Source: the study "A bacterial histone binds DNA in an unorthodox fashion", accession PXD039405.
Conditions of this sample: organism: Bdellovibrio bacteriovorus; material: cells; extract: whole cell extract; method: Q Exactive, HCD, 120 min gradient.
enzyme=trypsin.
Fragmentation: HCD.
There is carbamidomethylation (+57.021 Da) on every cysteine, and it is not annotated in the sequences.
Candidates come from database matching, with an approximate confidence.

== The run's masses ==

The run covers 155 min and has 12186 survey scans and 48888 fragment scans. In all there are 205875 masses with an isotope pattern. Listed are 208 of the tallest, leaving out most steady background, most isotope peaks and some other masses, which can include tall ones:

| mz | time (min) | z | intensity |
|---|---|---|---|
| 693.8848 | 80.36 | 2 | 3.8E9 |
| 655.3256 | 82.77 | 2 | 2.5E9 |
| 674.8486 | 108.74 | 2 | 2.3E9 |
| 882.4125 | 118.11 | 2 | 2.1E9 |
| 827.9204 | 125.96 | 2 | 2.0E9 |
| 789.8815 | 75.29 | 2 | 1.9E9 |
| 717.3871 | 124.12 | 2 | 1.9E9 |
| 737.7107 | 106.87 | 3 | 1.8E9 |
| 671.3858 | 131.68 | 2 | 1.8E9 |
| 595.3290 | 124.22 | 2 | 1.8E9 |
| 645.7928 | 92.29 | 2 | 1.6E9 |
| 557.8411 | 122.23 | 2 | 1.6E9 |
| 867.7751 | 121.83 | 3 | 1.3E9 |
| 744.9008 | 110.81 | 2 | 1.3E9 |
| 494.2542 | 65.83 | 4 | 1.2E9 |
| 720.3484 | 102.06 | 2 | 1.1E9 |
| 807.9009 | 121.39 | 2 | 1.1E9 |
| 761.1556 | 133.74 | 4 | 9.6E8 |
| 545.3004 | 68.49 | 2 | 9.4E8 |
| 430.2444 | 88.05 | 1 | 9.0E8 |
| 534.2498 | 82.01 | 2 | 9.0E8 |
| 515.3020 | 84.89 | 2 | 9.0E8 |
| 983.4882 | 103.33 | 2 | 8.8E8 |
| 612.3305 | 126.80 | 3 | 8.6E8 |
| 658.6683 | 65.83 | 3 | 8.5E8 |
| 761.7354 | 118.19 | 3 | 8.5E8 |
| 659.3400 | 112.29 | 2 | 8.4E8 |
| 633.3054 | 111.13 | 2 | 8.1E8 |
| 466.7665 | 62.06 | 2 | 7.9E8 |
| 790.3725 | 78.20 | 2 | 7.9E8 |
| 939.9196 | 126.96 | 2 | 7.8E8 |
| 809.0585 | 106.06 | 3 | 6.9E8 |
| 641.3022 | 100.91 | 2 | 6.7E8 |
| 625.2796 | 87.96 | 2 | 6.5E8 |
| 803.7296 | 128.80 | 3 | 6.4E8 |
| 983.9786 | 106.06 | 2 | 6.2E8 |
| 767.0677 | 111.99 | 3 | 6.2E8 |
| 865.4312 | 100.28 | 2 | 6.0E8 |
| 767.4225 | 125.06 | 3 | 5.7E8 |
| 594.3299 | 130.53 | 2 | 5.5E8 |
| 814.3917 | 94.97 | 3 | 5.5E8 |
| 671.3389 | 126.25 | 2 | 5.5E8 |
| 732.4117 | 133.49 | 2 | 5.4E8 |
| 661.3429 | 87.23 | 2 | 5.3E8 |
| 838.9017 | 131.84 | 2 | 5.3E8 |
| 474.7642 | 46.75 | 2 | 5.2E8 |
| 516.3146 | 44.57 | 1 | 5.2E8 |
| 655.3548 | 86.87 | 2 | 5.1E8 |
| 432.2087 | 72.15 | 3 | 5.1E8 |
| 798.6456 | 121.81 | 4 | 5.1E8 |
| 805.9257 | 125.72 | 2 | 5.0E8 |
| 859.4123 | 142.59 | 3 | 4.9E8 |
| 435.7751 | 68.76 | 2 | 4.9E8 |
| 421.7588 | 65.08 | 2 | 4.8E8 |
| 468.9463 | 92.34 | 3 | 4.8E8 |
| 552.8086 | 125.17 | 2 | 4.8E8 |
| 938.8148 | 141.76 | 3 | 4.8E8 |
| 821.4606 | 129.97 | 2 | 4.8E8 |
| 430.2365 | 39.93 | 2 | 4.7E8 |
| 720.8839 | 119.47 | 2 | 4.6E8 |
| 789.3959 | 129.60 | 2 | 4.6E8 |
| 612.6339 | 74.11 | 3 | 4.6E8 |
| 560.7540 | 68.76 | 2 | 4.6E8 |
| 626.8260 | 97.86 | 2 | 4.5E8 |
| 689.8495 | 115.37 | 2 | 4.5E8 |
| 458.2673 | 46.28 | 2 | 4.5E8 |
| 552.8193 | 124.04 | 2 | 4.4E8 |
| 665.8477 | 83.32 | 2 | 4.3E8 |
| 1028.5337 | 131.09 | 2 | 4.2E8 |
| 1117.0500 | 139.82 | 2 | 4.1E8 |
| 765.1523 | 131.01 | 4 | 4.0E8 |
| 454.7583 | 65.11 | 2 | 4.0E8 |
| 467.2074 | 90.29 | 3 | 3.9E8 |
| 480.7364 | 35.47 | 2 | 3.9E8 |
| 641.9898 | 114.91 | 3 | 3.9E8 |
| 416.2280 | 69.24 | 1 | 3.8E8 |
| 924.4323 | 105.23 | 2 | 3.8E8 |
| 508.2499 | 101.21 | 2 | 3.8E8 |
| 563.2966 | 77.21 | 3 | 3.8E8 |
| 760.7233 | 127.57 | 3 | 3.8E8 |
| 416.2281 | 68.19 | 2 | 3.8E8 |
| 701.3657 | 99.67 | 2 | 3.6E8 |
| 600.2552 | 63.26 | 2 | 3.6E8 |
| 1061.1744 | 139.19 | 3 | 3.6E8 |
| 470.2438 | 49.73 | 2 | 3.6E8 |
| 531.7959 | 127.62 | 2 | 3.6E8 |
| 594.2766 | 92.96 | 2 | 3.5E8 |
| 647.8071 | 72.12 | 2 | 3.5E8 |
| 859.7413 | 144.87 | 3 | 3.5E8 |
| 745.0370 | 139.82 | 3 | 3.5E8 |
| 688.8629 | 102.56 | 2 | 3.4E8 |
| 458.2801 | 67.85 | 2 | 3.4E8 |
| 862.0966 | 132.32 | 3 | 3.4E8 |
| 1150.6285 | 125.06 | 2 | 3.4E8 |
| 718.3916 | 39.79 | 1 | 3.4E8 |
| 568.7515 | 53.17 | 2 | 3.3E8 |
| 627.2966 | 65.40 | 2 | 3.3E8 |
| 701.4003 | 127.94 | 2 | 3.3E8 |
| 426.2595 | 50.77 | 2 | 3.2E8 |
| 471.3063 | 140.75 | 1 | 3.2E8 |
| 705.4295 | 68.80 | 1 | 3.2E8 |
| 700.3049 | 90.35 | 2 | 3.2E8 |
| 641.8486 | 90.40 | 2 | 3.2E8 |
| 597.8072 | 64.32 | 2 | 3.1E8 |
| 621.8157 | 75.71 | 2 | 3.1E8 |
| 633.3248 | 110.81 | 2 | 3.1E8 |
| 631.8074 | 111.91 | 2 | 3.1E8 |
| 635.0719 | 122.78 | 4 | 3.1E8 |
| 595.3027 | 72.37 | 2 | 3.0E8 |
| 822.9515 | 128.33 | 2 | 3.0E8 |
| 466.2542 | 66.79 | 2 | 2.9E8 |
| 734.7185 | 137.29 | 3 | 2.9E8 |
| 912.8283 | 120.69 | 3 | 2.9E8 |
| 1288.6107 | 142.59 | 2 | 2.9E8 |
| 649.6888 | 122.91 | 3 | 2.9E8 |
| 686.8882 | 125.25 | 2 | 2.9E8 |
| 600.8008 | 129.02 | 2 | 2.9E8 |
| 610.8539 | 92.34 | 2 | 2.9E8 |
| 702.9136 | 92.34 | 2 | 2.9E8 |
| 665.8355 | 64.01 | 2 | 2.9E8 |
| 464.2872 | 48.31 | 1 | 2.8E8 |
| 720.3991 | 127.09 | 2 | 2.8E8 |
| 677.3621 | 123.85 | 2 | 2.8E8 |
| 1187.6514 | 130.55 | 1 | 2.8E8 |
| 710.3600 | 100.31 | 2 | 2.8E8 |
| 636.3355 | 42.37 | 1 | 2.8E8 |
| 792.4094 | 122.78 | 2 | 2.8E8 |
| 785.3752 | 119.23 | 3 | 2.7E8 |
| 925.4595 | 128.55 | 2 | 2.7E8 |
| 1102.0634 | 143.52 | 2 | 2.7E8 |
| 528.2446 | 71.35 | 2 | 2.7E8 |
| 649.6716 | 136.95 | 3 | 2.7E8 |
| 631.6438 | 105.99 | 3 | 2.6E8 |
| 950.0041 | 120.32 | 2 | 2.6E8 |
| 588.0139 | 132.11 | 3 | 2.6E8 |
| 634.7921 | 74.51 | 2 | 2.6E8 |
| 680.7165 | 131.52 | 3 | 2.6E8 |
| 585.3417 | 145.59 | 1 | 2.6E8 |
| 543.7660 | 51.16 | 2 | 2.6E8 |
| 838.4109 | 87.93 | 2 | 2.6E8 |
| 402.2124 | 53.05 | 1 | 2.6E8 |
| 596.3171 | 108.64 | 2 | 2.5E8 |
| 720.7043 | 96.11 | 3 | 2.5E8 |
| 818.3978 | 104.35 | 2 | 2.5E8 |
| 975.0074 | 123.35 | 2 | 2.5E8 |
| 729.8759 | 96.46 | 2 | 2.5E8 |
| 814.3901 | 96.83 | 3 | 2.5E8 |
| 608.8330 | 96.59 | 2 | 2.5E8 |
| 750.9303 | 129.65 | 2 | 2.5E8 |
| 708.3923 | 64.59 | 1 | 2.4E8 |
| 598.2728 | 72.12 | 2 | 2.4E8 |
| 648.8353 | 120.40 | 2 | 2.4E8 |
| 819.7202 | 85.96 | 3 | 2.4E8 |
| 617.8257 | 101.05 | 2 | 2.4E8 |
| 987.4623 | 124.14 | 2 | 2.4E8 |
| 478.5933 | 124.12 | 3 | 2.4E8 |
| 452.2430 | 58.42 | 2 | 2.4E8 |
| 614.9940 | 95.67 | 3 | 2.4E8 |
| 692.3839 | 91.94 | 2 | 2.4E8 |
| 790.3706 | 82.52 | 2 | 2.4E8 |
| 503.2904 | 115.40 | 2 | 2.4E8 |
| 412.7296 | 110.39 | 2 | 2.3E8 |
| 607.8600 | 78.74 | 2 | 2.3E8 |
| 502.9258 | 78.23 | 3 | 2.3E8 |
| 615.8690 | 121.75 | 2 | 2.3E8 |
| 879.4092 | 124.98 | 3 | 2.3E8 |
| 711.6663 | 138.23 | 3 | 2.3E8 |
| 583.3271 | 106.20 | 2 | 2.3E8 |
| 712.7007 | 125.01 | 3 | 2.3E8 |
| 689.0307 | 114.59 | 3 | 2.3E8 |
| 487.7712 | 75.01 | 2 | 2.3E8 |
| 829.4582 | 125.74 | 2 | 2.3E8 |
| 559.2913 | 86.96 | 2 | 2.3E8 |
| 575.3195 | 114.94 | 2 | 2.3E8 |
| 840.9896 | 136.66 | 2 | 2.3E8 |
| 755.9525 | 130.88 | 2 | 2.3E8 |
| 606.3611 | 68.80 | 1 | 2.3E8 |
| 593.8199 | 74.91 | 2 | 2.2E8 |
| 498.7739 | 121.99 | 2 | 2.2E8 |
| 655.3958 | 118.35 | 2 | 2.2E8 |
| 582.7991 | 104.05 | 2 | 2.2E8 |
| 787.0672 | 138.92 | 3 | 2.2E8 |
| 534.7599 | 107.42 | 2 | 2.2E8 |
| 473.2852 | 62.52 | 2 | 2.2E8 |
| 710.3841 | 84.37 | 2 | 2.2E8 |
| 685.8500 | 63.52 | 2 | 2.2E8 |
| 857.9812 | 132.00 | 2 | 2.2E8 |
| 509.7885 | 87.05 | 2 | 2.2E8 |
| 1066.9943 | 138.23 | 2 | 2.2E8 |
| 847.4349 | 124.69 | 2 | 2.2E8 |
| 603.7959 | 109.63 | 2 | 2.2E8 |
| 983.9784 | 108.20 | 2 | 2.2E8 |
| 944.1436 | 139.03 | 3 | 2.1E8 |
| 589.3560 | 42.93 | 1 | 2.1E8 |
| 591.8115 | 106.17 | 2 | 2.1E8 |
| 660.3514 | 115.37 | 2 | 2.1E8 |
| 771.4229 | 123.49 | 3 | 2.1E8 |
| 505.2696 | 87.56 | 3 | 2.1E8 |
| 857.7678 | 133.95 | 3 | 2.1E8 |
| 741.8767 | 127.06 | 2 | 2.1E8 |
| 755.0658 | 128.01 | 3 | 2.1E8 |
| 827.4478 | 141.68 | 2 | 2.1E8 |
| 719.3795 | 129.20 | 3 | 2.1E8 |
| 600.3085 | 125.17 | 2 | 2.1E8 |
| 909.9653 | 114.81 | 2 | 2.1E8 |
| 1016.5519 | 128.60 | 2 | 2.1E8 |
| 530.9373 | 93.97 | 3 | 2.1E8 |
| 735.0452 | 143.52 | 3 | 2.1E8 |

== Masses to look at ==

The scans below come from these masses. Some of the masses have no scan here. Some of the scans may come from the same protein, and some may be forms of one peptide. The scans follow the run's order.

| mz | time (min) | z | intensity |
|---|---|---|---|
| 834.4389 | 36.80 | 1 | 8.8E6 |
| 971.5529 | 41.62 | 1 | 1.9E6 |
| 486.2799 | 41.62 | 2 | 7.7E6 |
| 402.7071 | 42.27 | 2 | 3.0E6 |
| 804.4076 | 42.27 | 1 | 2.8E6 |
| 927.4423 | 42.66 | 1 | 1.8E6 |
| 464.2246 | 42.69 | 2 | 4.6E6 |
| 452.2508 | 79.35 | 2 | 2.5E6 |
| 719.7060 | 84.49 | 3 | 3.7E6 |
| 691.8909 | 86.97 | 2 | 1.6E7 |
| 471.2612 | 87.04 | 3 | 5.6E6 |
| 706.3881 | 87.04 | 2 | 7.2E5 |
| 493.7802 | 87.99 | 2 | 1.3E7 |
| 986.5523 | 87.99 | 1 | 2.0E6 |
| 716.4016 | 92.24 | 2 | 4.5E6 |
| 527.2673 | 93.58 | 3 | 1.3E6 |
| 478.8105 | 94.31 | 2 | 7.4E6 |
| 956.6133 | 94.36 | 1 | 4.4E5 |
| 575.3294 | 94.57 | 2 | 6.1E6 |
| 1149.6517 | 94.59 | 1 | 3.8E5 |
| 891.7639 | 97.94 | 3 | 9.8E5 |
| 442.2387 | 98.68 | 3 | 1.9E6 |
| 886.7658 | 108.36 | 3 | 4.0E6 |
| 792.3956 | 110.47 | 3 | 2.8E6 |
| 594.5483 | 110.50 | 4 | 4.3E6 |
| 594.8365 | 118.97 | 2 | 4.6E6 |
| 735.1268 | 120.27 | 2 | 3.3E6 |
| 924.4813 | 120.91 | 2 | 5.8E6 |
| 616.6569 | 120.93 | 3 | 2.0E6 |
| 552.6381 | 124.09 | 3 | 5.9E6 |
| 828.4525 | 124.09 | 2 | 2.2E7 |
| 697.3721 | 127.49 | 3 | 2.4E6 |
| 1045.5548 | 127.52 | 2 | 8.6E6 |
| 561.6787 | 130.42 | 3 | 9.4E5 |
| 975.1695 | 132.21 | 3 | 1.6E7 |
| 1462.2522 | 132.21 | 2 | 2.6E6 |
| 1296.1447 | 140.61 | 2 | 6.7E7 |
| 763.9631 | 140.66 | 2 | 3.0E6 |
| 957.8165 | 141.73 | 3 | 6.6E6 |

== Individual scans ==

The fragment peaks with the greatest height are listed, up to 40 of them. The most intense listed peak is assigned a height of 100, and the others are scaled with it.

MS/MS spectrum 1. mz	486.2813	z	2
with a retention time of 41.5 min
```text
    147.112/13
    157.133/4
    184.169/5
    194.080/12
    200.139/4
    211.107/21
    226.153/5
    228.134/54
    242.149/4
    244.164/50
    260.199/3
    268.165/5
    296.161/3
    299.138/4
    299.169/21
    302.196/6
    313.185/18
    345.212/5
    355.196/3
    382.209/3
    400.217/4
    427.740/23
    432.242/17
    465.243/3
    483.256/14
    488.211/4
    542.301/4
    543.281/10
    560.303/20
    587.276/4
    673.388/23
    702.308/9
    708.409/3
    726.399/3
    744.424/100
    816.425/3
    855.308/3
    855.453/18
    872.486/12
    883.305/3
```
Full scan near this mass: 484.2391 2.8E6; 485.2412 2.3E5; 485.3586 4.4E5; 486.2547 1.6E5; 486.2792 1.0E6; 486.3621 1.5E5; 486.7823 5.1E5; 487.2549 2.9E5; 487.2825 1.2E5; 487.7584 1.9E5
Hits:
1. VQAIQSTPK (secure, 99%)
Source protein: Bifunctional protein GlmU (glmU, Q6MHV9)
Matched peaks: 147.112 [y1] | 200.139 [a2] | 211.107 [b2-NH3] | 226.153 [y2-H2O] | 228.134 [b2] | 242.149 [int IQ] | 244.164 [y2] | 299.169 [b3] | 313.185 [int QAI] | 345.212 [y3] | 400.217 [int AIQS] | 427.740 [y8-H2O^2+] | 432.242 [y4] | 543.281 [y5-NH3] | 560.303 [y5] | 673.388 [y6] | 744.424 [y7] | 855.453 [y8-NH3] | 872.486 [y8]

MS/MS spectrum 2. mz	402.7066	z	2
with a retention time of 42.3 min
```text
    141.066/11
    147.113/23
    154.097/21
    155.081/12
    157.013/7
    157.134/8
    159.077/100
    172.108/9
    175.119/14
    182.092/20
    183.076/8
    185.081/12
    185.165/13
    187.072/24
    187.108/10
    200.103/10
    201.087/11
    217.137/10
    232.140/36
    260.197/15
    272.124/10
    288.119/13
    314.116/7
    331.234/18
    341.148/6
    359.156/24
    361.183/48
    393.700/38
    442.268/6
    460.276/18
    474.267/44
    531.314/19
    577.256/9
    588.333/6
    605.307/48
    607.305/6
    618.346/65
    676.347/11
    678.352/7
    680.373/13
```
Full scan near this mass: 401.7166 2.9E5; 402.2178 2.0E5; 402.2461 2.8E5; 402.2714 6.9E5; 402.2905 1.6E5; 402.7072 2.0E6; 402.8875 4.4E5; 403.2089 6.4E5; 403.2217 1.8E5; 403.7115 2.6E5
Hits:
1. DASAEALK (probable, 90%)
Source protein: Bifunctional protein GlmU (glmU, Q6MHV9)
Matched peaks: 147.113 [y1] | 159.077 [a2] | 183.076 [int AE-H2O] | 187.072 [b2] | 201.087 [int AE] | 260.197 [y2] | 272.124 [int AEA] | 288.119 [int SAE] | 331.234 [y3] | 359.156 [int ASAE] | 393.700 [p-H2O^2+] | 442.268 [y4-H2O] | 460.276 [y4] | 531.314 [y5] | 618.346 [y6]
Another precursor seems to contribute: QAMIEGR, 2+, precursor 402.71. Ions: 175.119 [y1] | 200.103 [b2] | 232.140 [y2] | 361.183 [y3] | 474.267 [y4] | 605.307 [y5] | 676.347 [y6]

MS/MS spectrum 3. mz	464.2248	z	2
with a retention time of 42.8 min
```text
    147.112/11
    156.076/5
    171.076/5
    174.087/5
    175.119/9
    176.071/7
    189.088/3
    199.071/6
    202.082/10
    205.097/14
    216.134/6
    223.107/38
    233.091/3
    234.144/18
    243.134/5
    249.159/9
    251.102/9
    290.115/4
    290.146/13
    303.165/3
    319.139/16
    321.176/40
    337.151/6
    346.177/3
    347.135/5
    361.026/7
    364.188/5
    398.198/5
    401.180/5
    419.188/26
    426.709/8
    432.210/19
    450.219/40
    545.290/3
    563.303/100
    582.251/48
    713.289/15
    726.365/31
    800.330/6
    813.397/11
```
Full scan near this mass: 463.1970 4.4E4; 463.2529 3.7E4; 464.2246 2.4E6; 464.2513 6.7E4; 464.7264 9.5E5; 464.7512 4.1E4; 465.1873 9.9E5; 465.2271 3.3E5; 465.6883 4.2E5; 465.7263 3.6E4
Hits:
1. GGSYLESSK (secure, 99%)
Source protein: Bifunctional protein GlmU (glmU, Q6MHV9)
Matched peaks: 147.112 [y1] | 174.087 [a3] | 202.082 [b3] | 216.134 [y2-H2O] | 223.107 [int SY-CO] | 233.091 [int SY-H2O] | 234.144 [y2] | 243.134 [int LE] | 251.102 [int SY] | 303.165 [y3-H2O] | 321.176 [y3] | 346.177 [int SYL-H2O] | 347.135 [b4-H2O] | 364.188 [int SYL] | 398.198 [y7-H2O^2+] | 426.709 [y8-H2O^2+] | 432.210 [y4-H2O] | 450.219 [y4] | 545.290 [y5-H2O] | 563.303 [y5] | 726.365 [y6] | 813.397 [y7]

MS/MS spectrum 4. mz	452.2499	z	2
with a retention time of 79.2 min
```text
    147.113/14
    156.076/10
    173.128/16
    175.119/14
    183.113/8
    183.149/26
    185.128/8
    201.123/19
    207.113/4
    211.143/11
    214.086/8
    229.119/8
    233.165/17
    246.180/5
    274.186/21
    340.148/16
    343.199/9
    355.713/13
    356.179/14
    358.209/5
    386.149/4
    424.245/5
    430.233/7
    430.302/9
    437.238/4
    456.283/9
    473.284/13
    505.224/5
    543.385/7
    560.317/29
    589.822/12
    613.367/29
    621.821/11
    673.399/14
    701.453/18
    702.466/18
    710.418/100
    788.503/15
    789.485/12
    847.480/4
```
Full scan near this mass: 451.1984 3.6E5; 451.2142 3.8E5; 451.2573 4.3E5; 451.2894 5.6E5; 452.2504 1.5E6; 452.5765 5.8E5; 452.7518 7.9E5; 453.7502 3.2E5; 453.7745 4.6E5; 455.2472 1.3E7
Hits: unidentified

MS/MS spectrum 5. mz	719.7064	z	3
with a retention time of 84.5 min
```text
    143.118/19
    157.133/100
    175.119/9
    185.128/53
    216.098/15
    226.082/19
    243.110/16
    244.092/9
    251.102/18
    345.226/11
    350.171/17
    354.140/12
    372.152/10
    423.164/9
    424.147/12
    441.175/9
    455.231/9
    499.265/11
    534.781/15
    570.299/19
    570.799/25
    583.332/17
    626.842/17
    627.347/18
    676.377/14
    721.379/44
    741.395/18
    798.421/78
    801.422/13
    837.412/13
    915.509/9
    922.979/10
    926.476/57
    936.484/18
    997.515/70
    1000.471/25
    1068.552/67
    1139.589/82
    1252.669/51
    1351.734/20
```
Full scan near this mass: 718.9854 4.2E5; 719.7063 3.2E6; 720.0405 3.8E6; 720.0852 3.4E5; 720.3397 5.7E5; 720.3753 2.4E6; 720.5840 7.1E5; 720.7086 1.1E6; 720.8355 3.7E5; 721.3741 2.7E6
Hits:
1. AIENQSYVIAAAQGGTHTGLR (secure, 99%)
Source protein: Putative amidohydrolase (Bd0943, Q6MPB5)
Matched peaks: 157.133 [a2] | 175.119 [y1] | 185.128 [b2] | 216.098 [int QS] | 226.082 [int EN-H2O] | 243.110 [int NQ] | 244.092 [int EN] | 251.102 [int SY] | 345.226 [y3] | 350.171 [int SYV] | 354.140 [int ENQ-H2O] | 372.152 [int ENQ] | 455.231 [y9-NH3^2+] | 499.265 [y10^2+] | 534.781 [y11^2+] | 570.299 [y12^2+] | 570.799 [y12^2+ 13C] | 583.332 [y5] | 626.842 [y13^2+] | 627.347 [y13^2+ 13C] | 676.377 [y14^2+] | 741.395 [y7] | 798.421 [y8] | 801.422 [y16^2+] | 926.476 [y9] | 997.515 [y10] | 1068.552 [y11] | 1139.589 [y12] | 1252.669 [y13] | 1351.734 [y14]

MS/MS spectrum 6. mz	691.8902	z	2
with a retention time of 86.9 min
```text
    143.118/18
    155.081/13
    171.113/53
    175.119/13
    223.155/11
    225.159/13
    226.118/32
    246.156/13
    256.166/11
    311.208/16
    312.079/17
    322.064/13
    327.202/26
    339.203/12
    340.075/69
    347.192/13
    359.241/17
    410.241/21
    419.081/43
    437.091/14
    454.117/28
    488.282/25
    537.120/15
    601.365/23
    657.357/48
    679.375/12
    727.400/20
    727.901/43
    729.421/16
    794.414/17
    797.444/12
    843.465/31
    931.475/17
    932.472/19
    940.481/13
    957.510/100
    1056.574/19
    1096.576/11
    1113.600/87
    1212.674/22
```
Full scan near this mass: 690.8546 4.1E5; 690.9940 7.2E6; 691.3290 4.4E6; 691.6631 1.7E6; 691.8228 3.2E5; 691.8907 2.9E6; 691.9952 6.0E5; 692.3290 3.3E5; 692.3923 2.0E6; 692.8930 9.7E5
Hits:
1. VAVGVNNQLELAR (secure, 99%)
Source protein: Bifunctional protein GlmU (glmU, Q6MHV9)
Matched peaks: 143.118 [a2] | 171.113 [b2] | 175.119 [y1] | 246.156 [y2] | 256.166 [int VGV] | 327.202 [b4] | 359.241 [y3] | 488.282 [y4] | 601.365 [y5] | 729.421 [y6] | 843.465 [y7] | 940.481 [y8-NH3] | 957.510 [y8] | 1056.574 [y9] | 1096.576 [y10-NH3] | 1113.600 [y10] | 1212.674 [y11]

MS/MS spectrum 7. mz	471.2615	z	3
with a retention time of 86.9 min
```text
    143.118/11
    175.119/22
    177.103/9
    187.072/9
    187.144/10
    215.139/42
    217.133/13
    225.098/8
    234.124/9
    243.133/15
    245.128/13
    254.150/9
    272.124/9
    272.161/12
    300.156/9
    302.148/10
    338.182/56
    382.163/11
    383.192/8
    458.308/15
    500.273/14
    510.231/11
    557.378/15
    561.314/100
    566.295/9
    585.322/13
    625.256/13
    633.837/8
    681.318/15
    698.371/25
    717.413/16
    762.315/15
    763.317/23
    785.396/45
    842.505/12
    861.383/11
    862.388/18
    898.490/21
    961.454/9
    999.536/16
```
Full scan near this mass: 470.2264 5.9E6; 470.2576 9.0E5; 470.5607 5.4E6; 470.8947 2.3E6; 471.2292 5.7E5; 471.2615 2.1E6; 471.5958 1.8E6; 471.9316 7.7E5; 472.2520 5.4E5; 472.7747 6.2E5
Hits:
1. IEGLTLSHPAFAR (secure, 99%)
Source protein: Putative amidohydrolase (Bd0943, Q6MPB5)
Matched peaks: 175.119 [y1] | 187.072 [int EG] | 215.139 [a2] | 225.098 [int SH] | 243.133 [b2] | 272.161 [a3] | 300.156 [b3] | 338.182 [int LSH] | 500.273 [y9^2+] | 561.314 [y5] | 585.322 [y11^2+] | 698.371 [y6] | 785.396 [y7] | 898.490 [y8] | 999.536 [y9]

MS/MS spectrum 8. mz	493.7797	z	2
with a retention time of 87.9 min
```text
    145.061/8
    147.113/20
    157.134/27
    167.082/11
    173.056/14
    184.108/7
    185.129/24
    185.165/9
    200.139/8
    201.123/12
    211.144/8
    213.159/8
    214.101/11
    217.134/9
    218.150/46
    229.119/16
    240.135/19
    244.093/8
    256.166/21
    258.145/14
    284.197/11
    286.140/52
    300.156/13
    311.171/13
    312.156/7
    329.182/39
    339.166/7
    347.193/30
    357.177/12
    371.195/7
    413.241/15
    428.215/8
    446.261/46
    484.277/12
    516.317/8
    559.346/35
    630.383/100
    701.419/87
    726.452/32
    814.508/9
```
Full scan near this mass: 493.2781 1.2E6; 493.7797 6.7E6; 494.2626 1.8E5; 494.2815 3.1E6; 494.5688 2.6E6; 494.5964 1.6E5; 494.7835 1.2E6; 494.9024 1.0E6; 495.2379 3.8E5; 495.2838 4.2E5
Hits:
1. GDLAAIVEAK (secure, 99%)
Source protein: Bifunctional protein GlmU (glmU, Q6MHV9)
Matched peaks: 145.061 [a2] | 147.113 [y1] | 157.134 [int LA-CO] | 173.056 [b2] | 185.129 [int LA] | 185.165 [int IV-CO] | 200.139 [y2-H2O] | 201.123 [y2-NH3] | 213.159 [int IV] | 218.150 [y2] | 229.119 [int DL] | 256.166 [int LAA] | 258.145 [a3] | 284.197 [int AIV] | 286.140 [b3] | 300.156 [int DLA] | 329.182 [y3-H2O] | 339.166 [b4-H2O] | 347.193 [y3] | 357.177 [b4] | 371.195 [int DLAA] | 413.241 [int AIVE] | 428.215 [b5] | 446.261 [y4] | 559.346 [y5] | 630.383 [y6] | 701.419 [y7] | 814.508 [y8]

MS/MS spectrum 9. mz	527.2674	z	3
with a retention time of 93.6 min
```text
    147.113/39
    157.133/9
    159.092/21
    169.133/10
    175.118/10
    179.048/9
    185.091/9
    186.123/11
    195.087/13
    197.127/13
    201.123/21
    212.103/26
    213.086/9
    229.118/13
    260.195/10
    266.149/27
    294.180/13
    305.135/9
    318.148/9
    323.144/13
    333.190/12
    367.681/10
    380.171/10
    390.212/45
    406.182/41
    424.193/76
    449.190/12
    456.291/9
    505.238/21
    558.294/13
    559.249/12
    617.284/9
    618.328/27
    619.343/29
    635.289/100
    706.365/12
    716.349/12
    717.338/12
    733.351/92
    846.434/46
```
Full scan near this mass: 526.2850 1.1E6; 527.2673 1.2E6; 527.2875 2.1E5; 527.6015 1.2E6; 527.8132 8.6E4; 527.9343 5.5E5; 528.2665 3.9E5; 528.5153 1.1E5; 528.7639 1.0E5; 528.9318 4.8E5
Hits:
1. HGQTPNVIDIDGWK (secure, 99%)
Source protein: Putative amidohydrolase (Bd0943, Q6MPB5)
Matched peaks: 147.113 [y1] | 159.092 [W immonium] | 195.087 [b2] | 201.123 [int ID-CO] | 212.103 [int PN] | 229.118 [int ID] | 305.135 [b3-H2O] | 318.148 [b6^2+] | 323.144 [b3] | 333.190 [y2] | 367.681 [b7^2+] | 390.212 [y3] | 406.182 [b4-H2O] | 424.193 [b4] | 505.238 [y4] | 617.284 [b6-H2O] | 618.328 [y5] | 635.289 [b6] | 716.349 [b7-H2O] | 717.338 [b13^2+] | 733.351 [y6] | 846.434 [y7]

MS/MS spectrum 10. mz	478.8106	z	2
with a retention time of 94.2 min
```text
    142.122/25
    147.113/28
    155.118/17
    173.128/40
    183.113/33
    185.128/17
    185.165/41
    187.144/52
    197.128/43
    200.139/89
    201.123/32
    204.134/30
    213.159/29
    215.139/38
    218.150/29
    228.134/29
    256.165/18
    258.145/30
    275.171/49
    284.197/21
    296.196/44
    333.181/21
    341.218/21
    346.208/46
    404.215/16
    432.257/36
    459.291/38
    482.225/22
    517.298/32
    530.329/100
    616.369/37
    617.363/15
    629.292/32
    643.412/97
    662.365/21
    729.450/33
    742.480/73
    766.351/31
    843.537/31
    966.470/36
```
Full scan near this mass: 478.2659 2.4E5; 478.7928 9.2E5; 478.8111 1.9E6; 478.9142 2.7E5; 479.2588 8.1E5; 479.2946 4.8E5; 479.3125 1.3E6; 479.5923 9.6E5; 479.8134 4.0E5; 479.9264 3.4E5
Hits:
1. LTVIALAAGK (secure, 99%)
Source protein: a variant or close relative of Bifunctional protein GlmU (glmU, Q6MHV9)
Matched peaks: 147.113 [y1] | 185.128 [int IA] | 185.165 [int VI-CO] | 187.144 [a2] | 197.128 [b2-H2O] | 204.134 [y2] | 213.159 [int VI] | 215.139 [b2] | 256.165 [int ALA] | 258.145 [y3-NH3] | 275.171 [y3] | 284.197 [int VIA] | 296.196 [b3-H2O] | 346.208 [y4] | 459.291 [y5] | 530.329 [y6] | 643.412 [y7] | 742.480 [y8]
Another precursor seems to contribute: ISGLVTVHFGYDK, 3+, precursor 479.26. Ions: 201.123 [b2] | 482.225 [y4] | 629.292 [y5] | 766.351 [y6] | 966.470 [y8]

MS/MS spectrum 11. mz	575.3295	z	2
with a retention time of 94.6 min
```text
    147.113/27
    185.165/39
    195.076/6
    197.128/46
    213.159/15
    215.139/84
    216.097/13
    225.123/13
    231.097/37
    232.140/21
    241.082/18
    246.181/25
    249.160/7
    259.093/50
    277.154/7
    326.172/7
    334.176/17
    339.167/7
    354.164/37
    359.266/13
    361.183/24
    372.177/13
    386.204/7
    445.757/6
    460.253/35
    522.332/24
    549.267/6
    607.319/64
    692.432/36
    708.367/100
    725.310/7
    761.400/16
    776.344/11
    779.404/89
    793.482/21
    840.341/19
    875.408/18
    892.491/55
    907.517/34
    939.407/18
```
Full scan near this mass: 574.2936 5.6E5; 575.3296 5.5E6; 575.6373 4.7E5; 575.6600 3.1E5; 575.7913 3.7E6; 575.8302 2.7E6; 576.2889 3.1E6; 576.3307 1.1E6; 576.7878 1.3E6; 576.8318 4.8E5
Hits:
1. EINTGIYIVK (secure, 99%)
Source protein: Bifunctional protein GlmU (glmU, Q6MHV9)
Matched peaks: 147.113 [y1] | 215.139 [a2] | 225.123 [b2-H2O] | 246.181 [y2] | 334.176 [int GIY] | 339.167 [b3-H2O] | 359.266 [y3] | 386.204 [int INTG] | 445.757 [y8-NH3^2+] | 522.332 [y4] | 692.432 [y6] | 793.482 [y7] | 907.517 [y8]
Another precursor seems to contribute: EELATFVEGR, 2+, precursor 575.79. Ions: 232.140 [y2] | 259.093 [b2] | 361.183 [y3] | 372.177 [b3] | 460.253 [y4] | 607.319 [y5] | 708.367 [y6] | 779.404 [y7] | 892.491 [y8]

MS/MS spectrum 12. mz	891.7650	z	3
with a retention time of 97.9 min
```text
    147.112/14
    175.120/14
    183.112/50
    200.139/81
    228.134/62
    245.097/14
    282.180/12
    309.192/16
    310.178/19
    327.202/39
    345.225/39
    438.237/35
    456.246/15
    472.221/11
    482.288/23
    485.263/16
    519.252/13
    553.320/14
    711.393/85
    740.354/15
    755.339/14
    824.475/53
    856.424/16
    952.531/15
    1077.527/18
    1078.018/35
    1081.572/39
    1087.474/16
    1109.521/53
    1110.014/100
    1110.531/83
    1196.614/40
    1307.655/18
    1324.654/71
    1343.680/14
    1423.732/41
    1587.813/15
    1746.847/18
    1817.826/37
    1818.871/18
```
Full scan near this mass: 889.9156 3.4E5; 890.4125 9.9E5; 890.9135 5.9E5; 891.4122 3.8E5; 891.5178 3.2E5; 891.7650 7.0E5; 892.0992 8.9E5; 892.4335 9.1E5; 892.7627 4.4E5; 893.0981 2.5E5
Hits:
1. QVVEPM(+15.99)GVACYVQDEQLGTAHAVR (secure, 99%)
Source protein: Bifunctional protein GlmU (glmU, Q6MHV9)
Matched peaks: 175.120 [y1] | 200.139 [a2] | 228.134 [b2] | 245.097 [int PM(+15.99)] | 309.192 [b3-H2O] | 310.178 [b3-NH3] | 327.202 [b3] | 345.225 [y3] | 438.237 [b4-H2O] | 456.246 [b4] | 472.221 [int PM(+15.99)GVA] | 482.288 [y4] | 553.320 [y5] | 711.393 [y7] | 824.475 [y8] | 856.424 [b8] | 952.531 [y9] | 1077.527 [y20-CH4SO^2+] | 1081.572 [y10] | 1087.474 [b10] | 1109.521 [y20^2+] | 1110.014 [y20^2+ 13C] | 1196.614 [y11] | 1307.655 [y12-NH3] | 1324.654 [y12] | 1423.732 [y13] | 1746.847 [y15]

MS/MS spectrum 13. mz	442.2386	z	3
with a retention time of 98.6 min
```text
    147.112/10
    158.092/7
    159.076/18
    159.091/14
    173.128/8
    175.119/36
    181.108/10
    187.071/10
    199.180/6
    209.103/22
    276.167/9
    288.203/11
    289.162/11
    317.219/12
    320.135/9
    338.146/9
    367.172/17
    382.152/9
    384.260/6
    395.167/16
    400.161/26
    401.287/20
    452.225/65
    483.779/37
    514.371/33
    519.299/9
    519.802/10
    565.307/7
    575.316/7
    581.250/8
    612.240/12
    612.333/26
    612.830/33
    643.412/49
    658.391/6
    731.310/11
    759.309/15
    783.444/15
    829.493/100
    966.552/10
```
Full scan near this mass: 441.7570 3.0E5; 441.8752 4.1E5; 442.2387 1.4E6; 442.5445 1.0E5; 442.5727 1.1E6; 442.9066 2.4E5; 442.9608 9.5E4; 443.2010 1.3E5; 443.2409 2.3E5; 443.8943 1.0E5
Hits:
1. TGEAHWEILLR (secure, 99%)
Source protein: Putative amidohydrolase (Bd0943, Q6MPB5)
Matched peaks: 158.092 [y1-NH3] | 159.076 [b2] | 159.091 [W immonium] | 175.119 [y1] | 181.108 [int AH-CO] | 187.071 [int GE] | 209.103 [int AH] | 288.203 [y2] | 320.135 [int EAH-H2O] | 338.146 [int EAH] | 384.260 [y3-NH3] | 395.167 [int GEAH] | 401.287 [y3] | 483.779 [y7^2+] | 514.371 [y4] | 519.299 [y8^2+] | 519.802 [y8^2+ 13C] | 612.333 [y10^2+] | 612.830 [y10^2+ 13C] | 643.412 [y5] | 829.493 [y6] | 966.552 [y7]

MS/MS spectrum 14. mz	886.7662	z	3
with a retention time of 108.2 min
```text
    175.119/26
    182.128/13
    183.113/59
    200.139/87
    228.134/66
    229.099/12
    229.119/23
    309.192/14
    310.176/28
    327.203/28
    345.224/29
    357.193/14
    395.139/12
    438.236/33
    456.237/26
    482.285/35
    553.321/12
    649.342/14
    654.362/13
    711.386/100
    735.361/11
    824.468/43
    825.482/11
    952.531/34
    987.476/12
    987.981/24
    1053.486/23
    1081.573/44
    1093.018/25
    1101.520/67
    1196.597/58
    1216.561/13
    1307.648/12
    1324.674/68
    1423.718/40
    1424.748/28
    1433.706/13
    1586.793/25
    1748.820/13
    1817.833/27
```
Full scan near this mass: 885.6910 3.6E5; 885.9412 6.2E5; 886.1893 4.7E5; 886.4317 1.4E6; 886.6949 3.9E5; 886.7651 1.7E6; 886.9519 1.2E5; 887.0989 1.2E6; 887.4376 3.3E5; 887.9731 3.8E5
Hits:
1. QVVEPMGVACYVQDEQLGTAHAVR at M+1 (secure, 99%)
Source protein: Bifunctional protein GlmU (glmU, Q6MHV9)
Matched peaks: 175.119 [y1] | 200.139 [a2] | 228.134 [b2] | 229.099 [int PM] | 229.119 [int VE] | 309.192 [b3-H2O] | 310.176 [b3-NH3] | 327.203 [b3] | 345.224 [y3] | 395.139 [int ACY] | 438.236 [b4-H2O] | 456.237 [b4] | 482.285 [y4] | 553.321 [y5] | 654.362 [y6] | 711.386 [y7] | 824.468 [y8] | 952.531 [y9] | 987.476 [y18^2+] | 987.981 [y18^2+ 13C] | 1053.486 [b10-H2O] | 1081.573 [y10] | 1093.018 [y20-NH3^2+] | 1101.520 [y20^2+] | 1196.597 [y11] | 1216.561 [b11-H2O] | 1307.648 [y12-NH3] | 1324.674 [y12] | 1423.718 [y13] | 1586.793 [y14] | 1817.833 [y16]

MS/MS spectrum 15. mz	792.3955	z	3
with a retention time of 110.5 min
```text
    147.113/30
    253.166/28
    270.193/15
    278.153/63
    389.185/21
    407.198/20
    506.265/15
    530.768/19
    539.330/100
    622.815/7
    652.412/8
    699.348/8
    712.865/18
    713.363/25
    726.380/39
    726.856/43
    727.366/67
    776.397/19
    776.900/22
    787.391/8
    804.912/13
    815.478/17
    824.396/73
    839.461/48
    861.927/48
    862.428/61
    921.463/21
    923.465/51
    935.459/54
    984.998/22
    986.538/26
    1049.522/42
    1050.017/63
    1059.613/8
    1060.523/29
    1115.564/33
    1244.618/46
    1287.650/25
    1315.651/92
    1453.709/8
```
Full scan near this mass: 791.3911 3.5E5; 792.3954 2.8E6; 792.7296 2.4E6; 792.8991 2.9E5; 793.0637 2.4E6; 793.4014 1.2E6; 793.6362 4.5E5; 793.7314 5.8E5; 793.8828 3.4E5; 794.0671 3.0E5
Hits:
1. LRPETEIFEEAHVGNFVEMK (secure, 99%)
Source protein: Bifunctional protein GlmU (glmU, Q6MHV9)
Matched peaks: 147.113 [y1] | 253.166 [b2-NH3] | 270.193 [b2] | 278.153 [y2] | 389.185 [y3-H2O] | 407.198 [y3] | 506.265 [y4] | 530.768 [y9^2+] | 622.815 [b10^2+] | 726.380 [b6] | 726.856 [b12^2+] | 776.397 [b13^2+] | 776.900 [b13^2+ 13C] | 804.912 [b14^2+] | 824.396 [y7] | 839.461 [b7] | 861.927 [b15^2+] | 862.428 [b15^2+ 13C] | 923.465 [y8] | 935.459 [b16^2+] | 984.998 [b17^2+] | 986.538 [b8] | 1049.522 [b18^2+] | 1050.017 [b18^2+ 13C] | 1060.523 [y9] | 1115.564 [b9] | 1244.618 [b10] | 1315.651 [b11]

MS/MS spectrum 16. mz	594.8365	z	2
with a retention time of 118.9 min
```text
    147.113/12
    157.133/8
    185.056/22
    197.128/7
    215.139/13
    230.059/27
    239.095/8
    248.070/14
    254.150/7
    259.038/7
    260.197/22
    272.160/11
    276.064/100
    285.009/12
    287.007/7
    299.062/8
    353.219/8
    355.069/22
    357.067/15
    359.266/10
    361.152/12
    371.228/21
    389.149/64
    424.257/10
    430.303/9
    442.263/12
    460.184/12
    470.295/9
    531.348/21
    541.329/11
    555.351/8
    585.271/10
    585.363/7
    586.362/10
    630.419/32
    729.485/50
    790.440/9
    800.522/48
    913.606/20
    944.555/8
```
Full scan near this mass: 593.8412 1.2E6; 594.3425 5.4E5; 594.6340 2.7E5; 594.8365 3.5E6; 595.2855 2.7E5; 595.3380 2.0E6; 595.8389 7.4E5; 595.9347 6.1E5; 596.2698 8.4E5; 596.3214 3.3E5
Hits:
1. CDLAVVTAVLK (favoured, 70%)
2. CDLAVVTAVIK (outside chance, 25%)
Leucine and isoleucine cannot be told apart here.
Source protein: Bifunctional protein GlmU (glmU, Q6MHV9)
Matched peaks (first sequence): 147.113 [y1] | 248.070 [a2] | 254.150 [int VTA-H2O] | 260.197 [y2] | 272.160 [int VTA] | 276.064 [b2] | 359.266 [y3] | 361.152 [a3] | 371.228 [int AVVT] | 389.149 [b3] | 430.303 [y4] | 460.184 [b4] | 531.348 [y5] | 630.419 [y6] | 729.485 [y7] | 800.522 [y8] | 913.606 [y9]

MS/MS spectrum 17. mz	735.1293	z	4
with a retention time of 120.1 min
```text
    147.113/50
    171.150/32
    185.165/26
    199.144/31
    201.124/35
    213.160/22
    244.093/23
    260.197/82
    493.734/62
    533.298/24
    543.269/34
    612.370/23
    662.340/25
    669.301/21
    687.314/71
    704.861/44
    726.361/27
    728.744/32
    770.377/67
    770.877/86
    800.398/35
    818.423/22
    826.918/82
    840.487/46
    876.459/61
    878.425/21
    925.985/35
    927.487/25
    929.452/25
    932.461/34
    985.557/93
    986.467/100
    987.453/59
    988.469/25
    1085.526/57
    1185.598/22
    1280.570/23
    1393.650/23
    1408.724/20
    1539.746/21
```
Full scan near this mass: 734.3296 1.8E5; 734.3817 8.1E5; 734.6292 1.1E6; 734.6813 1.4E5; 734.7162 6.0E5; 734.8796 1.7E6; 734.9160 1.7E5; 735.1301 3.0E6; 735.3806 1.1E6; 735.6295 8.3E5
Hits:
1. CAKPETIEGVVVIMNGDHPLIEASDIK at M+2 (secure, 99%)
Source protein: Bifunctional protein GlmU (glmU, Q6MHV9)
Matched peaks: 147.113 [y1] | 171.150 [int VV-CO] | 185.165 [int VI-CO] | 199.144 [int VV] | 213.160 [int VI] | 260.197 [y2] | 493.734 [b9^2+] | 533.298 [y5] | 543.269 [b10^2+] | 662.340 [y6] | 669.301 [b6-H2O] | 687.314 [b6] | 704.861 [y13^2+] | 770.377 [y14^2+] | 770.877 [y14^2+ 13C] | 800.398 [b7] | 826.918 [y15^2+] | 876.459 [y16^2+] | 925.985 [y17^2+] | 929.452 [b8] | 985.557 [y9] | 986.467 [b9] | 1085.526 [b10] | 1408.724 [y13] | 1539.746 [y14]

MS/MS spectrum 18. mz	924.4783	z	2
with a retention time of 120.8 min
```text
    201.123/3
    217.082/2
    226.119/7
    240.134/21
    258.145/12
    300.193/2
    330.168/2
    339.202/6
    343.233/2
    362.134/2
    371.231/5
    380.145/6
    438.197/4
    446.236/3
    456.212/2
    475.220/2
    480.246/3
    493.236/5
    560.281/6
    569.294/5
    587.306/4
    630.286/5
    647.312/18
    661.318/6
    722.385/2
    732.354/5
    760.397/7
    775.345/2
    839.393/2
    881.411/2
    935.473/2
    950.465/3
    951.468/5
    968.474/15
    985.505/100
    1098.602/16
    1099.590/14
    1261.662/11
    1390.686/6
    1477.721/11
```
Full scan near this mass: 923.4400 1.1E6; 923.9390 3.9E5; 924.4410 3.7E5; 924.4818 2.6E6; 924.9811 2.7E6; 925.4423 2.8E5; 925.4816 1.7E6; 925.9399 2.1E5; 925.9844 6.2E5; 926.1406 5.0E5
Hits:
1. ASVLSEYLPQISNNNAK (secure, 99%)
Source protein: Bifunctional protein GlmU (glmU, Q6MHV9)
Matched peaks: 201.123 [y2-NH3] | 217.082 [int SE] | 226.119 [int PQ] | 240.134 [b3-H2O] | 258.145 [b3] | 300.193 [int SVL] | 330.168 [int LSE] | 339.202 [int LPQ] | 343.233 [a4] | 362.134 [int SEY-H2O] | 371.231 [b4] | 380.145 [int SEY] | 446.236 [y4] | 560.281 [y5] | 569.294 [b6-H2O] | 587.306 [b6] | 630.286 [y6-NH3] | 647.312 [y6] | 732.354 [b7-H2O] | 760.397 [y7] | 968.474 [y9-NH3] | 985.505 [y9] | 1098.602 [y10] | 1261.662 [y11] | 1390.686 [y12] | 1477.721 [y13]

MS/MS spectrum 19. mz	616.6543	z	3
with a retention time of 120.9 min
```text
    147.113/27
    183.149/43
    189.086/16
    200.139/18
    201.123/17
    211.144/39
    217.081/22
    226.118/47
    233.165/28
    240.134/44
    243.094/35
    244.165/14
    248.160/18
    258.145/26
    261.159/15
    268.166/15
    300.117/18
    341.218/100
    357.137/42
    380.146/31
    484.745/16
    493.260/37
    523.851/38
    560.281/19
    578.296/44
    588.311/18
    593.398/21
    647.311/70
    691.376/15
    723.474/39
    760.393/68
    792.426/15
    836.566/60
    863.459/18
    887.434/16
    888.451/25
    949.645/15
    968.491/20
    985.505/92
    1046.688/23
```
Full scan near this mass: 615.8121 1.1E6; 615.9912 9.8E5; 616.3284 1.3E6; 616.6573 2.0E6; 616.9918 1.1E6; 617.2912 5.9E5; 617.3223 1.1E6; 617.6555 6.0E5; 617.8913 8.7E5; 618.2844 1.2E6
The same neutral mass as scan 18, at another charge and at about the same time. The peaks in common include scan 18's b3, y5, y6, y7 and y9.
Hits:
1. ASVLSEYLPQISNNNAK (probable, 90%)
Source protein: Bifunctional protein GlmU (glmU, Q6MHV9)
Matched peaks: 147.113 [y1] | 200.139 [y2-H2O] | 201.123 [y2-NH3] | 240.134 [b3-H2O] | 258.145 [b3] | 380.146 [int SEY] | 484.745 [y9-NH3^2+] | 493.260 [y9^2+] | 560.281 [y5] | 647.311 [y6] | 760.393 [y7] | 888.451 [y8] | 985.505 [y9]

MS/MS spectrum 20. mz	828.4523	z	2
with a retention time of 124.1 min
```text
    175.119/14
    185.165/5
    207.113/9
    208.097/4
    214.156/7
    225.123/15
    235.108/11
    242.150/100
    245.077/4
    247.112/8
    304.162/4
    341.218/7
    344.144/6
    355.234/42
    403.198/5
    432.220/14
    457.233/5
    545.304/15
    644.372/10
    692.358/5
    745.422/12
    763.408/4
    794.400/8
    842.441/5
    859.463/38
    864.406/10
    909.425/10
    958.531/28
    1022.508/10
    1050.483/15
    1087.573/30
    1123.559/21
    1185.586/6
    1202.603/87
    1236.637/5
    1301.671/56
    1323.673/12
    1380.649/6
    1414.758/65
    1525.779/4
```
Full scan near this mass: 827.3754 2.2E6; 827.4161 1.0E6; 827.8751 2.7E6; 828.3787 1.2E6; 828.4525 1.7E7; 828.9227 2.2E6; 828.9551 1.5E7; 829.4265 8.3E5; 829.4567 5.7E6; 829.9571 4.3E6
Hits:
1. IQLVDEVNTVIQER (secure, 99%)
Source protein: Uncharacterized protein (Bd0500, Q6MQG8)
Matched peaks: 175.119 [y1] | 214.156 [a2] | 225.123 [b2-NH3] | 242.150 [b2] | 245.077 [int DE] | 304.162 [y2] | 341.218 [int QLV] | 344.144 [int VDE] | 355.234 [b3] | 432.220 [y3] | 545.304 [y4] | 644.372 [y5] | 745.422 [y6] | 842.441 [y7-NH3] | 859.463 [y7] | 958.531 [y8] | 1087.573 [y9] | 1185.586 [y10-NH3] | 1202.603 [y10] | 1301.671 [y11] | 1414.758 [y12] | 1525.779 [y13-NH3]
Another precursor seems to contribute: AYVSITLDNCFVVR, 2+, precursor 828.93. Ions: 235.108 [b2] | 794.400 [y6] | 909.425 [y7] | 1022.508 [y8] | 1123.559 [y9] | 1236.637 [y10] | 1323.673 [y11]

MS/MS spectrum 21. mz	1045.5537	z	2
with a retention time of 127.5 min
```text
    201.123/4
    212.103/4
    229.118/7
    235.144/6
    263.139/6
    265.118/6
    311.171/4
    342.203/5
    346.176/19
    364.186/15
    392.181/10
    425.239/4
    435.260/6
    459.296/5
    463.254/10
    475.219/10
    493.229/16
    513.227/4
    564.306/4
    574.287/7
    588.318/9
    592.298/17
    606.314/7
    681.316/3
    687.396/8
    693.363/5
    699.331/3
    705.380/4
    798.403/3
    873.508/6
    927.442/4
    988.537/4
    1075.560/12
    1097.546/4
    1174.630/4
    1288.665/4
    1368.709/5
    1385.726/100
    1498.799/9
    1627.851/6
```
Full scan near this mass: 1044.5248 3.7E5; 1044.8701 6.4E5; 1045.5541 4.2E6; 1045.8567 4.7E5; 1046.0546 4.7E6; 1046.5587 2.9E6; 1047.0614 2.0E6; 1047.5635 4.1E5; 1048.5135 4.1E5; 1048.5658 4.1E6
Hits:
1. VTYVEIPNVSDSVVEGLAAK (secure, 99%)
Source protein: Uncharacterized protein (Bd0500, Q6MQG8)
Matched peaks: 201.123 [b2] | 212.103 [int PN] | 229.118 [int VE] | 235.144 [int YV-CO] | 263.139 [int YV] | 265.118 [int TY] | 311.171 [int PNV] | 342.203 [int VEI] | 346.176 [b3-H2O] | 364.186 [b3] | 392.181 [int YVE] | 435.260 [a4] | 459.296 [y5] | 463.254 [b4] | 493.229 [int TYVE] | 513.227 [int PNVSD] | 564.306 [a5] | 574.287 [b5-H2O] | 592.298 [b5] | 687.396 [y7] | 693.363 [y14^2+] | 705.380 [b6] | 873.508 [y9] | 988.537 [y10] | 1075.560 [y11] | 1174.630 [y12] | 1288.665 [y13] | 1368.709 [y14-NH3] | 1385.726 [y14] | 1498.799 [y15] | 1627.851 [y16]

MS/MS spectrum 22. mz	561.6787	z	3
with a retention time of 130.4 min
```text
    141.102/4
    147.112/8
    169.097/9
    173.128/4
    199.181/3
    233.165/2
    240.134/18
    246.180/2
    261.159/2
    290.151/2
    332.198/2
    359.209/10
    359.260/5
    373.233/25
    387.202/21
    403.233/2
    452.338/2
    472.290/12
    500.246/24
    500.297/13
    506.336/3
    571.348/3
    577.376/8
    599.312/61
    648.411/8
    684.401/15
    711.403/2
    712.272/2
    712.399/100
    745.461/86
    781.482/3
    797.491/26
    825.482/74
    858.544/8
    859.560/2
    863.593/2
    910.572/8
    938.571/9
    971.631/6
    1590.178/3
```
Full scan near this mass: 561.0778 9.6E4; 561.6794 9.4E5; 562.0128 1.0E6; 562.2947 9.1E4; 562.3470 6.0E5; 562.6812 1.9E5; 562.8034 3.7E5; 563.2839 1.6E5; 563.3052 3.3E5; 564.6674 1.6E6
Hits:
1. REVDVILLPAAFLVK (secure, 99%)
Source protein: Putative amidohydrolase (Bd0943, Q6MPB5)
Matched peaks: 141.102 [int PA-CO] | 147.112 [y1] | 169.097 [int PA] | 233.165 [int FL-CO] | 240.134 [int PAA] | 246.180 [y2] | 261.159 [int FL] | 290.151 [int AAF] | 332.198 [int AFL] | 359.260 [y3] | 373.233 [y7^2+] | 387.202 [int PAAF] | 403.233 [int AAFL] | 500.246 [b4] | 506.336 [y4] | 577.376 [y5] | 599.312 [b5] | 648.411 [y6] | 684.401 [a6] | 712.399 [b6] | 745.461 [y7] | 797.491 [a7] | 825.482 [b7] | 858.544 [y8] | 910.572 [a8] | 938.571 [b8] | 971.631 [y9]

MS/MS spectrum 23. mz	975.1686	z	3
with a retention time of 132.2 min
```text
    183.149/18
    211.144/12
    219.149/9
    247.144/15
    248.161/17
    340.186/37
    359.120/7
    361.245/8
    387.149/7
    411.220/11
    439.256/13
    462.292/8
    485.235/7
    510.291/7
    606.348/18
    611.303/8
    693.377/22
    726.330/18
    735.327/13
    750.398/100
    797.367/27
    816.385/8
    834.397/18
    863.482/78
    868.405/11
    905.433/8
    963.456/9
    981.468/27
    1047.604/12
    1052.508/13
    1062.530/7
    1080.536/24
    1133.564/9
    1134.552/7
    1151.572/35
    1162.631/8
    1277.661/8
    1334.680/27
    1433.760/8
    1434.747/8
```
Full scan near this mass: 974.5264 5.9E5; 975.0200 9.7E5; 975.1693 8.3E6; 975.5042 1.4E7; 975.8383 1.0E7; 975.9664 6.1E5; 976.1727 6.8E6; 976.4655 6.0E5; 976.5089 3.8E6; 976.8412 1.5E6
Hits:
1. VFVGSDTQFVAPIEVGDDAIIGSGSTITK (secure, 99%)
Source protein: Bifunctional protein GlmU (glmU, Q6MHV9)
Matched peaks: 183.149 [int PI-CO] | 211.144 [int PI] | 219.149 [a2] | 247.144 [b2] | 248.161 [y2] | 340.186 [int PIE] | 359.120 [int GDDA] | 361.245 [y3] | 387.149 [int VGDD] | 439.256 [int PIEV] | 462.292 [y4] | 606.348 [y6] | 611.303 [int PIEVGD] | 693.377 [y7] | 750.398 [y8] | 816.385 [b8-H2O] | 834.397 [b8] | 863.482 [y9] | 963.456 [b9-H2O] | 981.468 [b9] | 1047.604 [y11] | 1062.530 [b10-H2O] | 1080.536 [b10] | 1133.564 [b11-H2O] | 1134.552 [b11-NH3] | 1151.572 [b11] | 1162.631 [y12] | 1277.661 [y13] | 1334.680 [y14] | 1433.760 [y15]

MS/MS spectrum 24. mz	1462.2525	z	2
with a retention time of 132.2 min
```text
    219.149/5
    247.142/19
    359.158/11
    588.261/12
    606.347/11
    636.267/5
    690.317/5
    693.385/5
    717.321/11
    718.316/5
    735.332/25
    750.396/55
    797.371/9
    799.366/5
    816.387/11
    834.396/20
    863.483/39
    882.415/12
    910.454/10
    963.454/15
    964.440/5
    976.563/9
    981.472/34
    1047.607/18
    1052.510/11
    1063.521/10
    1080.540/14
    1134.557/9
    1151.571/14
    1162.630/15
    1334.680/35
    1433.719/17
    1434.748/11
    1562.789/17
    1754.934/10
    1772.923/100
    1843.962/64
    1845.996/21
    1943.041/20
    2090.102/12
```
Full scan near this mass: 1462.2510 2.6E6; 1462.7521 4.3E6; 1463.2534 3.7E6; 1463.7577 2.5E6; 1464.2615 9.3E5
The same neutral mass as scan 23, in a different charge state and at about the same time. Recurring here: scan 23's b11, y6, y7, y8, y9, y11, y12 and y14.
Hits:
1. VFVGSDTQFVAPIEVGDDAIIGSGSTITK (secure, 99%)
Source protein: Bifunctional protein GlmU (glmU, Q6MHV9)
Matched peaks: 219.149 [a2] | 247.142 [b2] | 359.158 [int VGSD] | 606.347 [y6] | 693.385 [y7] | 750.396 [y8] | 816.387 [b8-H2O] | 834.396 [b8] | 863.483 [y9] | 963.454 [b9-H2O] | 964.440 [b9-NH3] | 976.563 [y10] | 981.472 [b9] | 1047.607 [y11] | 1063.521 [b10-NH3] | 1080.540 [b10] | 1134.557 [b11-NH3] | 1151.571 [b11] | 1162.630 [y12] | 1334.680 [y14] | 1562.789 [y16] | 1754.934 [y18-H2O] | 1772.923 [y18] | 1843.962 [y19] | 1943.041 [y20] | 2090.102 [y21]

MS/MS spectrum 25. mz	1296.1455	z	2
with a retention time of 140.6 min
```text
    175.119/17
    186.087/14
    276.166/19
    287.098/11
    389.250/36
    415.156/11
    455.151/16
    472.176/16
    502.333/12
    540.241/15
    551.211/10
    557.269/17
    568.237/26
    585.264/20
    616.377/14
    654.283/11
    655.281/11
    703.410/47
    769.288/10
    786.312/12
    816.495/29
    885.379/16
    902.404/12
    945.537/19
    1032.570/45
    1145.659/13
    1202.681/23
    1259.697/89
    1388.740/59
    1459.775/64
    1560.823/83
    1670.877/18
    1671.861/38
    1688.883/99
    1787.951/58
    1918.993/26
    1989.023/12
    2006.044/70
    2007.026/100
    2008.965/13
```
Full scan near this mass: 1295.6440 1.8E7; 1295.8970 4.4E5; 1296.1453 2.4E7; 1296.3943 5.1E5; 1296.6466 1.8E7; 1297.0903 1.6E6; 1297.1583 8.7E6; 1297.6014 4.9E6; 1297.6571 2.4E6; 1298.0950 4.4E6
Hits: no reliable match

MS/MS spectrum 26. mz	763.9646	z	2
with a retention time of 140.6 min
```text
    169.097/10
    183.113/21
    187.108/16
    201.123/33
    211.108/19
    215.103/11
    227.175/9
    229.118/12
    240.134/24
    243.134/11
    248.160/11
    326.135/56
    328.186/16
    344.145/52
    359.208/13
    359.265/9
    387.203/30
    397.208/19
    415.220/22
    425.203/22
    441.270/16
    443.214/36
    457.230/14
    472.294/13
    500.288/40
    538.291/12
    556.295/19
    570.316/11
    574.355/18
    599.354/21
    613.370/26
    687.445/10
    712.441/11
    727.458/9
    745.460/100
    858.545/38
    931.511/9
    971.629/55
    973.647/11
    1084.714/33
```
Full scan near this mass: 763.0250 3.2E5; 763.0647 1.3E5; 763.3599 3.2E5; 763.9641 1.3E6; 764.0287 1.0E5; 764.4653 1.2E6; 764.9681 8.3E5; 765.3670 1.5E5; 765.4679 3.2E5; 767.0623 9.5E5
Compared with scan 22, the neutral mass is about 156.10 Da lighter. The peaks in common include scan 22's y3, y7, y8 and y9. Moved by the same mass: scan 22's b4 to 344.145 (b3 here), b5 to 443.214 (b4 here), b6 to 556.295 (b5 here).
Hits:
1. EVDVILLPAAFLVK (secure, 99%)
Source protein: Putative amidohydrolase (Bd0943, Q6MPB5)
Matched peaks: 169.097 [int PA] | 187.108 [int VD-CO] | 201.123 [a2] | 211.108 [b2-H2O] | 215.103 [int VD] | 227.175 [int IL] | 229.118 [b2] | 240.134 [int PAA] | 326.135 [b3-H2O] | 328.186 [int DVI] | 344.145 [b3] | 359.265 [y3] | 387.203 [int PAAF] | 415.220 [a4] | 425.203 [b4-H2O] | 441.270 [int DVIL] | 443.214 [b4] | 500.288 [int PAAFL] | 538.291 [b5-H2O] | 556.295 [b5] | 599.354 [int PAAFLV] | 745.460 [y7] | 858.545 [y8] | 971.629 [y9] | 1084.714 [y10]

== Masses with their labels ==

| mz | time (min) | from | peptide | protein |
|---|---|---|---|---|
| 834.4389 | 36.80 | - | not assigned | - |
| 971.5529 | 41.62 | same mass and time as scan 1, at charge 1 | VQAIQSTPK | glmU |
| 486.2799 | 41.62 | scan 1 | VQAIQSTPK | glmU |
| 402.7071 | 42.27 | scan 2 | DASAEALK | glmU |
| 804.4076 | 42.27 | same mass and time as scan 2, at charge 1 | DASAEALK | glmU |
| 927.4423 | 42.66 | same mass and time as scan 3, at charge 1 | GGSYLESSK | glmU |
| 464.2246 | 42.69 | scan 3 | GGSYLESSK | glmU |
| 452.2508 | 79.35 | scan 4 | not assigned | - |
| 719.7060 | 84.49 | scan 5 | AIENQSYVIAAAQGGTHTGLR | Putative amidohydrolase (Q6MPB5) |
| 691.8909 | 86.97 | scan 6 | VAVGVNNQLELAR | glmU |
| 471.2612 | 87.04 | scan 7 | IEGLTLSHPAFAR | Putative amidohydrolase (Q6MPB5) |
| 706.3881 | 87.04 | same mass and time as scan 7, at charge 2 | IEGLTLSHPAFAR | Putative amidohydrolase (Q6MPB5) |
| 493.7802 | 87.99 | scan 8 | GDLAAIVEAK | glmU |
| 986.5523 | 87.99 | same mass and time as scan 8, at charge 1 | GDLAAIVEAK | glmU |
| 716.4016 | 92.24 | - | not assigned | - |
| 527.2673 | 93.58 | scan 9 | HGQTPNVIDIDGWK | Putative amidohydrolase (Q6MPB5) |
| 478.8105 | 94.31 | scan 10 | LTVIALAAGK | a variant or close relative of glmU |
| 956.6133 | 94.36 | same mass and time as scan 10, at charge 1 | LTVIALAAGK | a variant or close relative of glmU |
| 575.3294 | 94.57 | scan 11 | EINTGIYIVK | glmU |
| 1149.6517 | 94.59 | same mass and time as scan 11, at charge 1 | EINTGIYIVK | glmU |
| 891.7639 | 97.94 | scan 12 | QVVEPM(+15.99)GVACYVQDEQLGTAHAVR | glmU |
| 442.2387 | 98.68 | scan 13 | TGEAHWEILLR | Putative amidohydrolase (Q6MPB5) |
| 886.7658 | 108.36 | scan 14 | QVVEPMGVACYVQDEQLGTAHAVR at M+1 | glmU |
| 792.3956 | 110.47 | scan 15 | LRPETEIFEEAHVGNFVEMK | glmU |
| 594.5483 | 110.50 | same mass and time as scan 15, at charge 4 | LRPETEIFEEAHVGNFVEMK | glmU |
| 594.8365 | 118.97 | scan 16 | CDLAVVTAVLK (I or L uncertain) | glmU |
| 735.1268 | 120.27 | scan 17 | CAKPETIEGVVVIMNGDHPLIEASDIK at M+2 | glmU |
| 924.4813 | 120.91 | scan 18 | ASVLSEYLPQISNNNAK | glmU |
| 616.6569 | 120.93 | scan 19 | ASVLSEYLPQISNNNAK | glmU |
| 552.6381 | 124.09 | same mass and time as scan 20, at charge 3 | IQLVDEVNTVIQER | Uncharacterized protein (Q6MQG8) |
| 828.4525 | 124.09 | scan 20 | IQLVDEVNTVIQER | Uncharacterized protein (Q6MQG8) |
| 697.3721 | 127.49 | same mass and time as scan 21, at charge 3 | VTYVEIPNVSDSVVEGLAAK | Uncharacterized protein (Q6MQG8) |
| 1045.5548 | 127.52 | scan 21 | VTYVEIPNVSDSVVEGLAAK | Uncharacterized protein (Q6MQG8) |
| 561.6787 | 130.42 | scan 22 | REVDVILLPAAFLVK | Putative amidohydrolase (Q6MPB5) |
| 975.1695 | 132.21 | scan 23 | VFVGSDTQFVAPIEVGDDAIIGSGSTITK | glmU |
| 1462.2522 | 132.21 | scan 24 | VFVGSDTQFVAPIEVGDDAIIGSGSTITK | glmU |
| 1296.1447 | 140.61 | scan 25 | not assigned | - |
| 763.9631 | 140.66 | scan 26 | EVDVILLPAAFLVK | Putative amidohydrolase (Q6MPB5) |
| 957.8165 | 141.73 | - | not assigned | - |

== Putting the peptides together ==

- Scans 1, 2, 3, 6, 8, 10, 11, 12, 14, 15, 16, 17, 18, 19, 23 and 24: 13 peptides of Bifunctional protein GlmU (glmU, Q6MHV9) or of its close relatives.
- Scans 5, 7, 9, 13, 22 and 26: 6 peptides of Putative amidohydrolase (Bd0943, Q6MPB5). These scans cover residues 58-70, 136-149, 170-195 and 198-218 of its 276 residues.
- Scans 20 and 21: 2 peptides of Uncharacterized protein (Bd0500, Q6MQG8). These scans cover residues 56-75 and 93-106 of its 195 residues.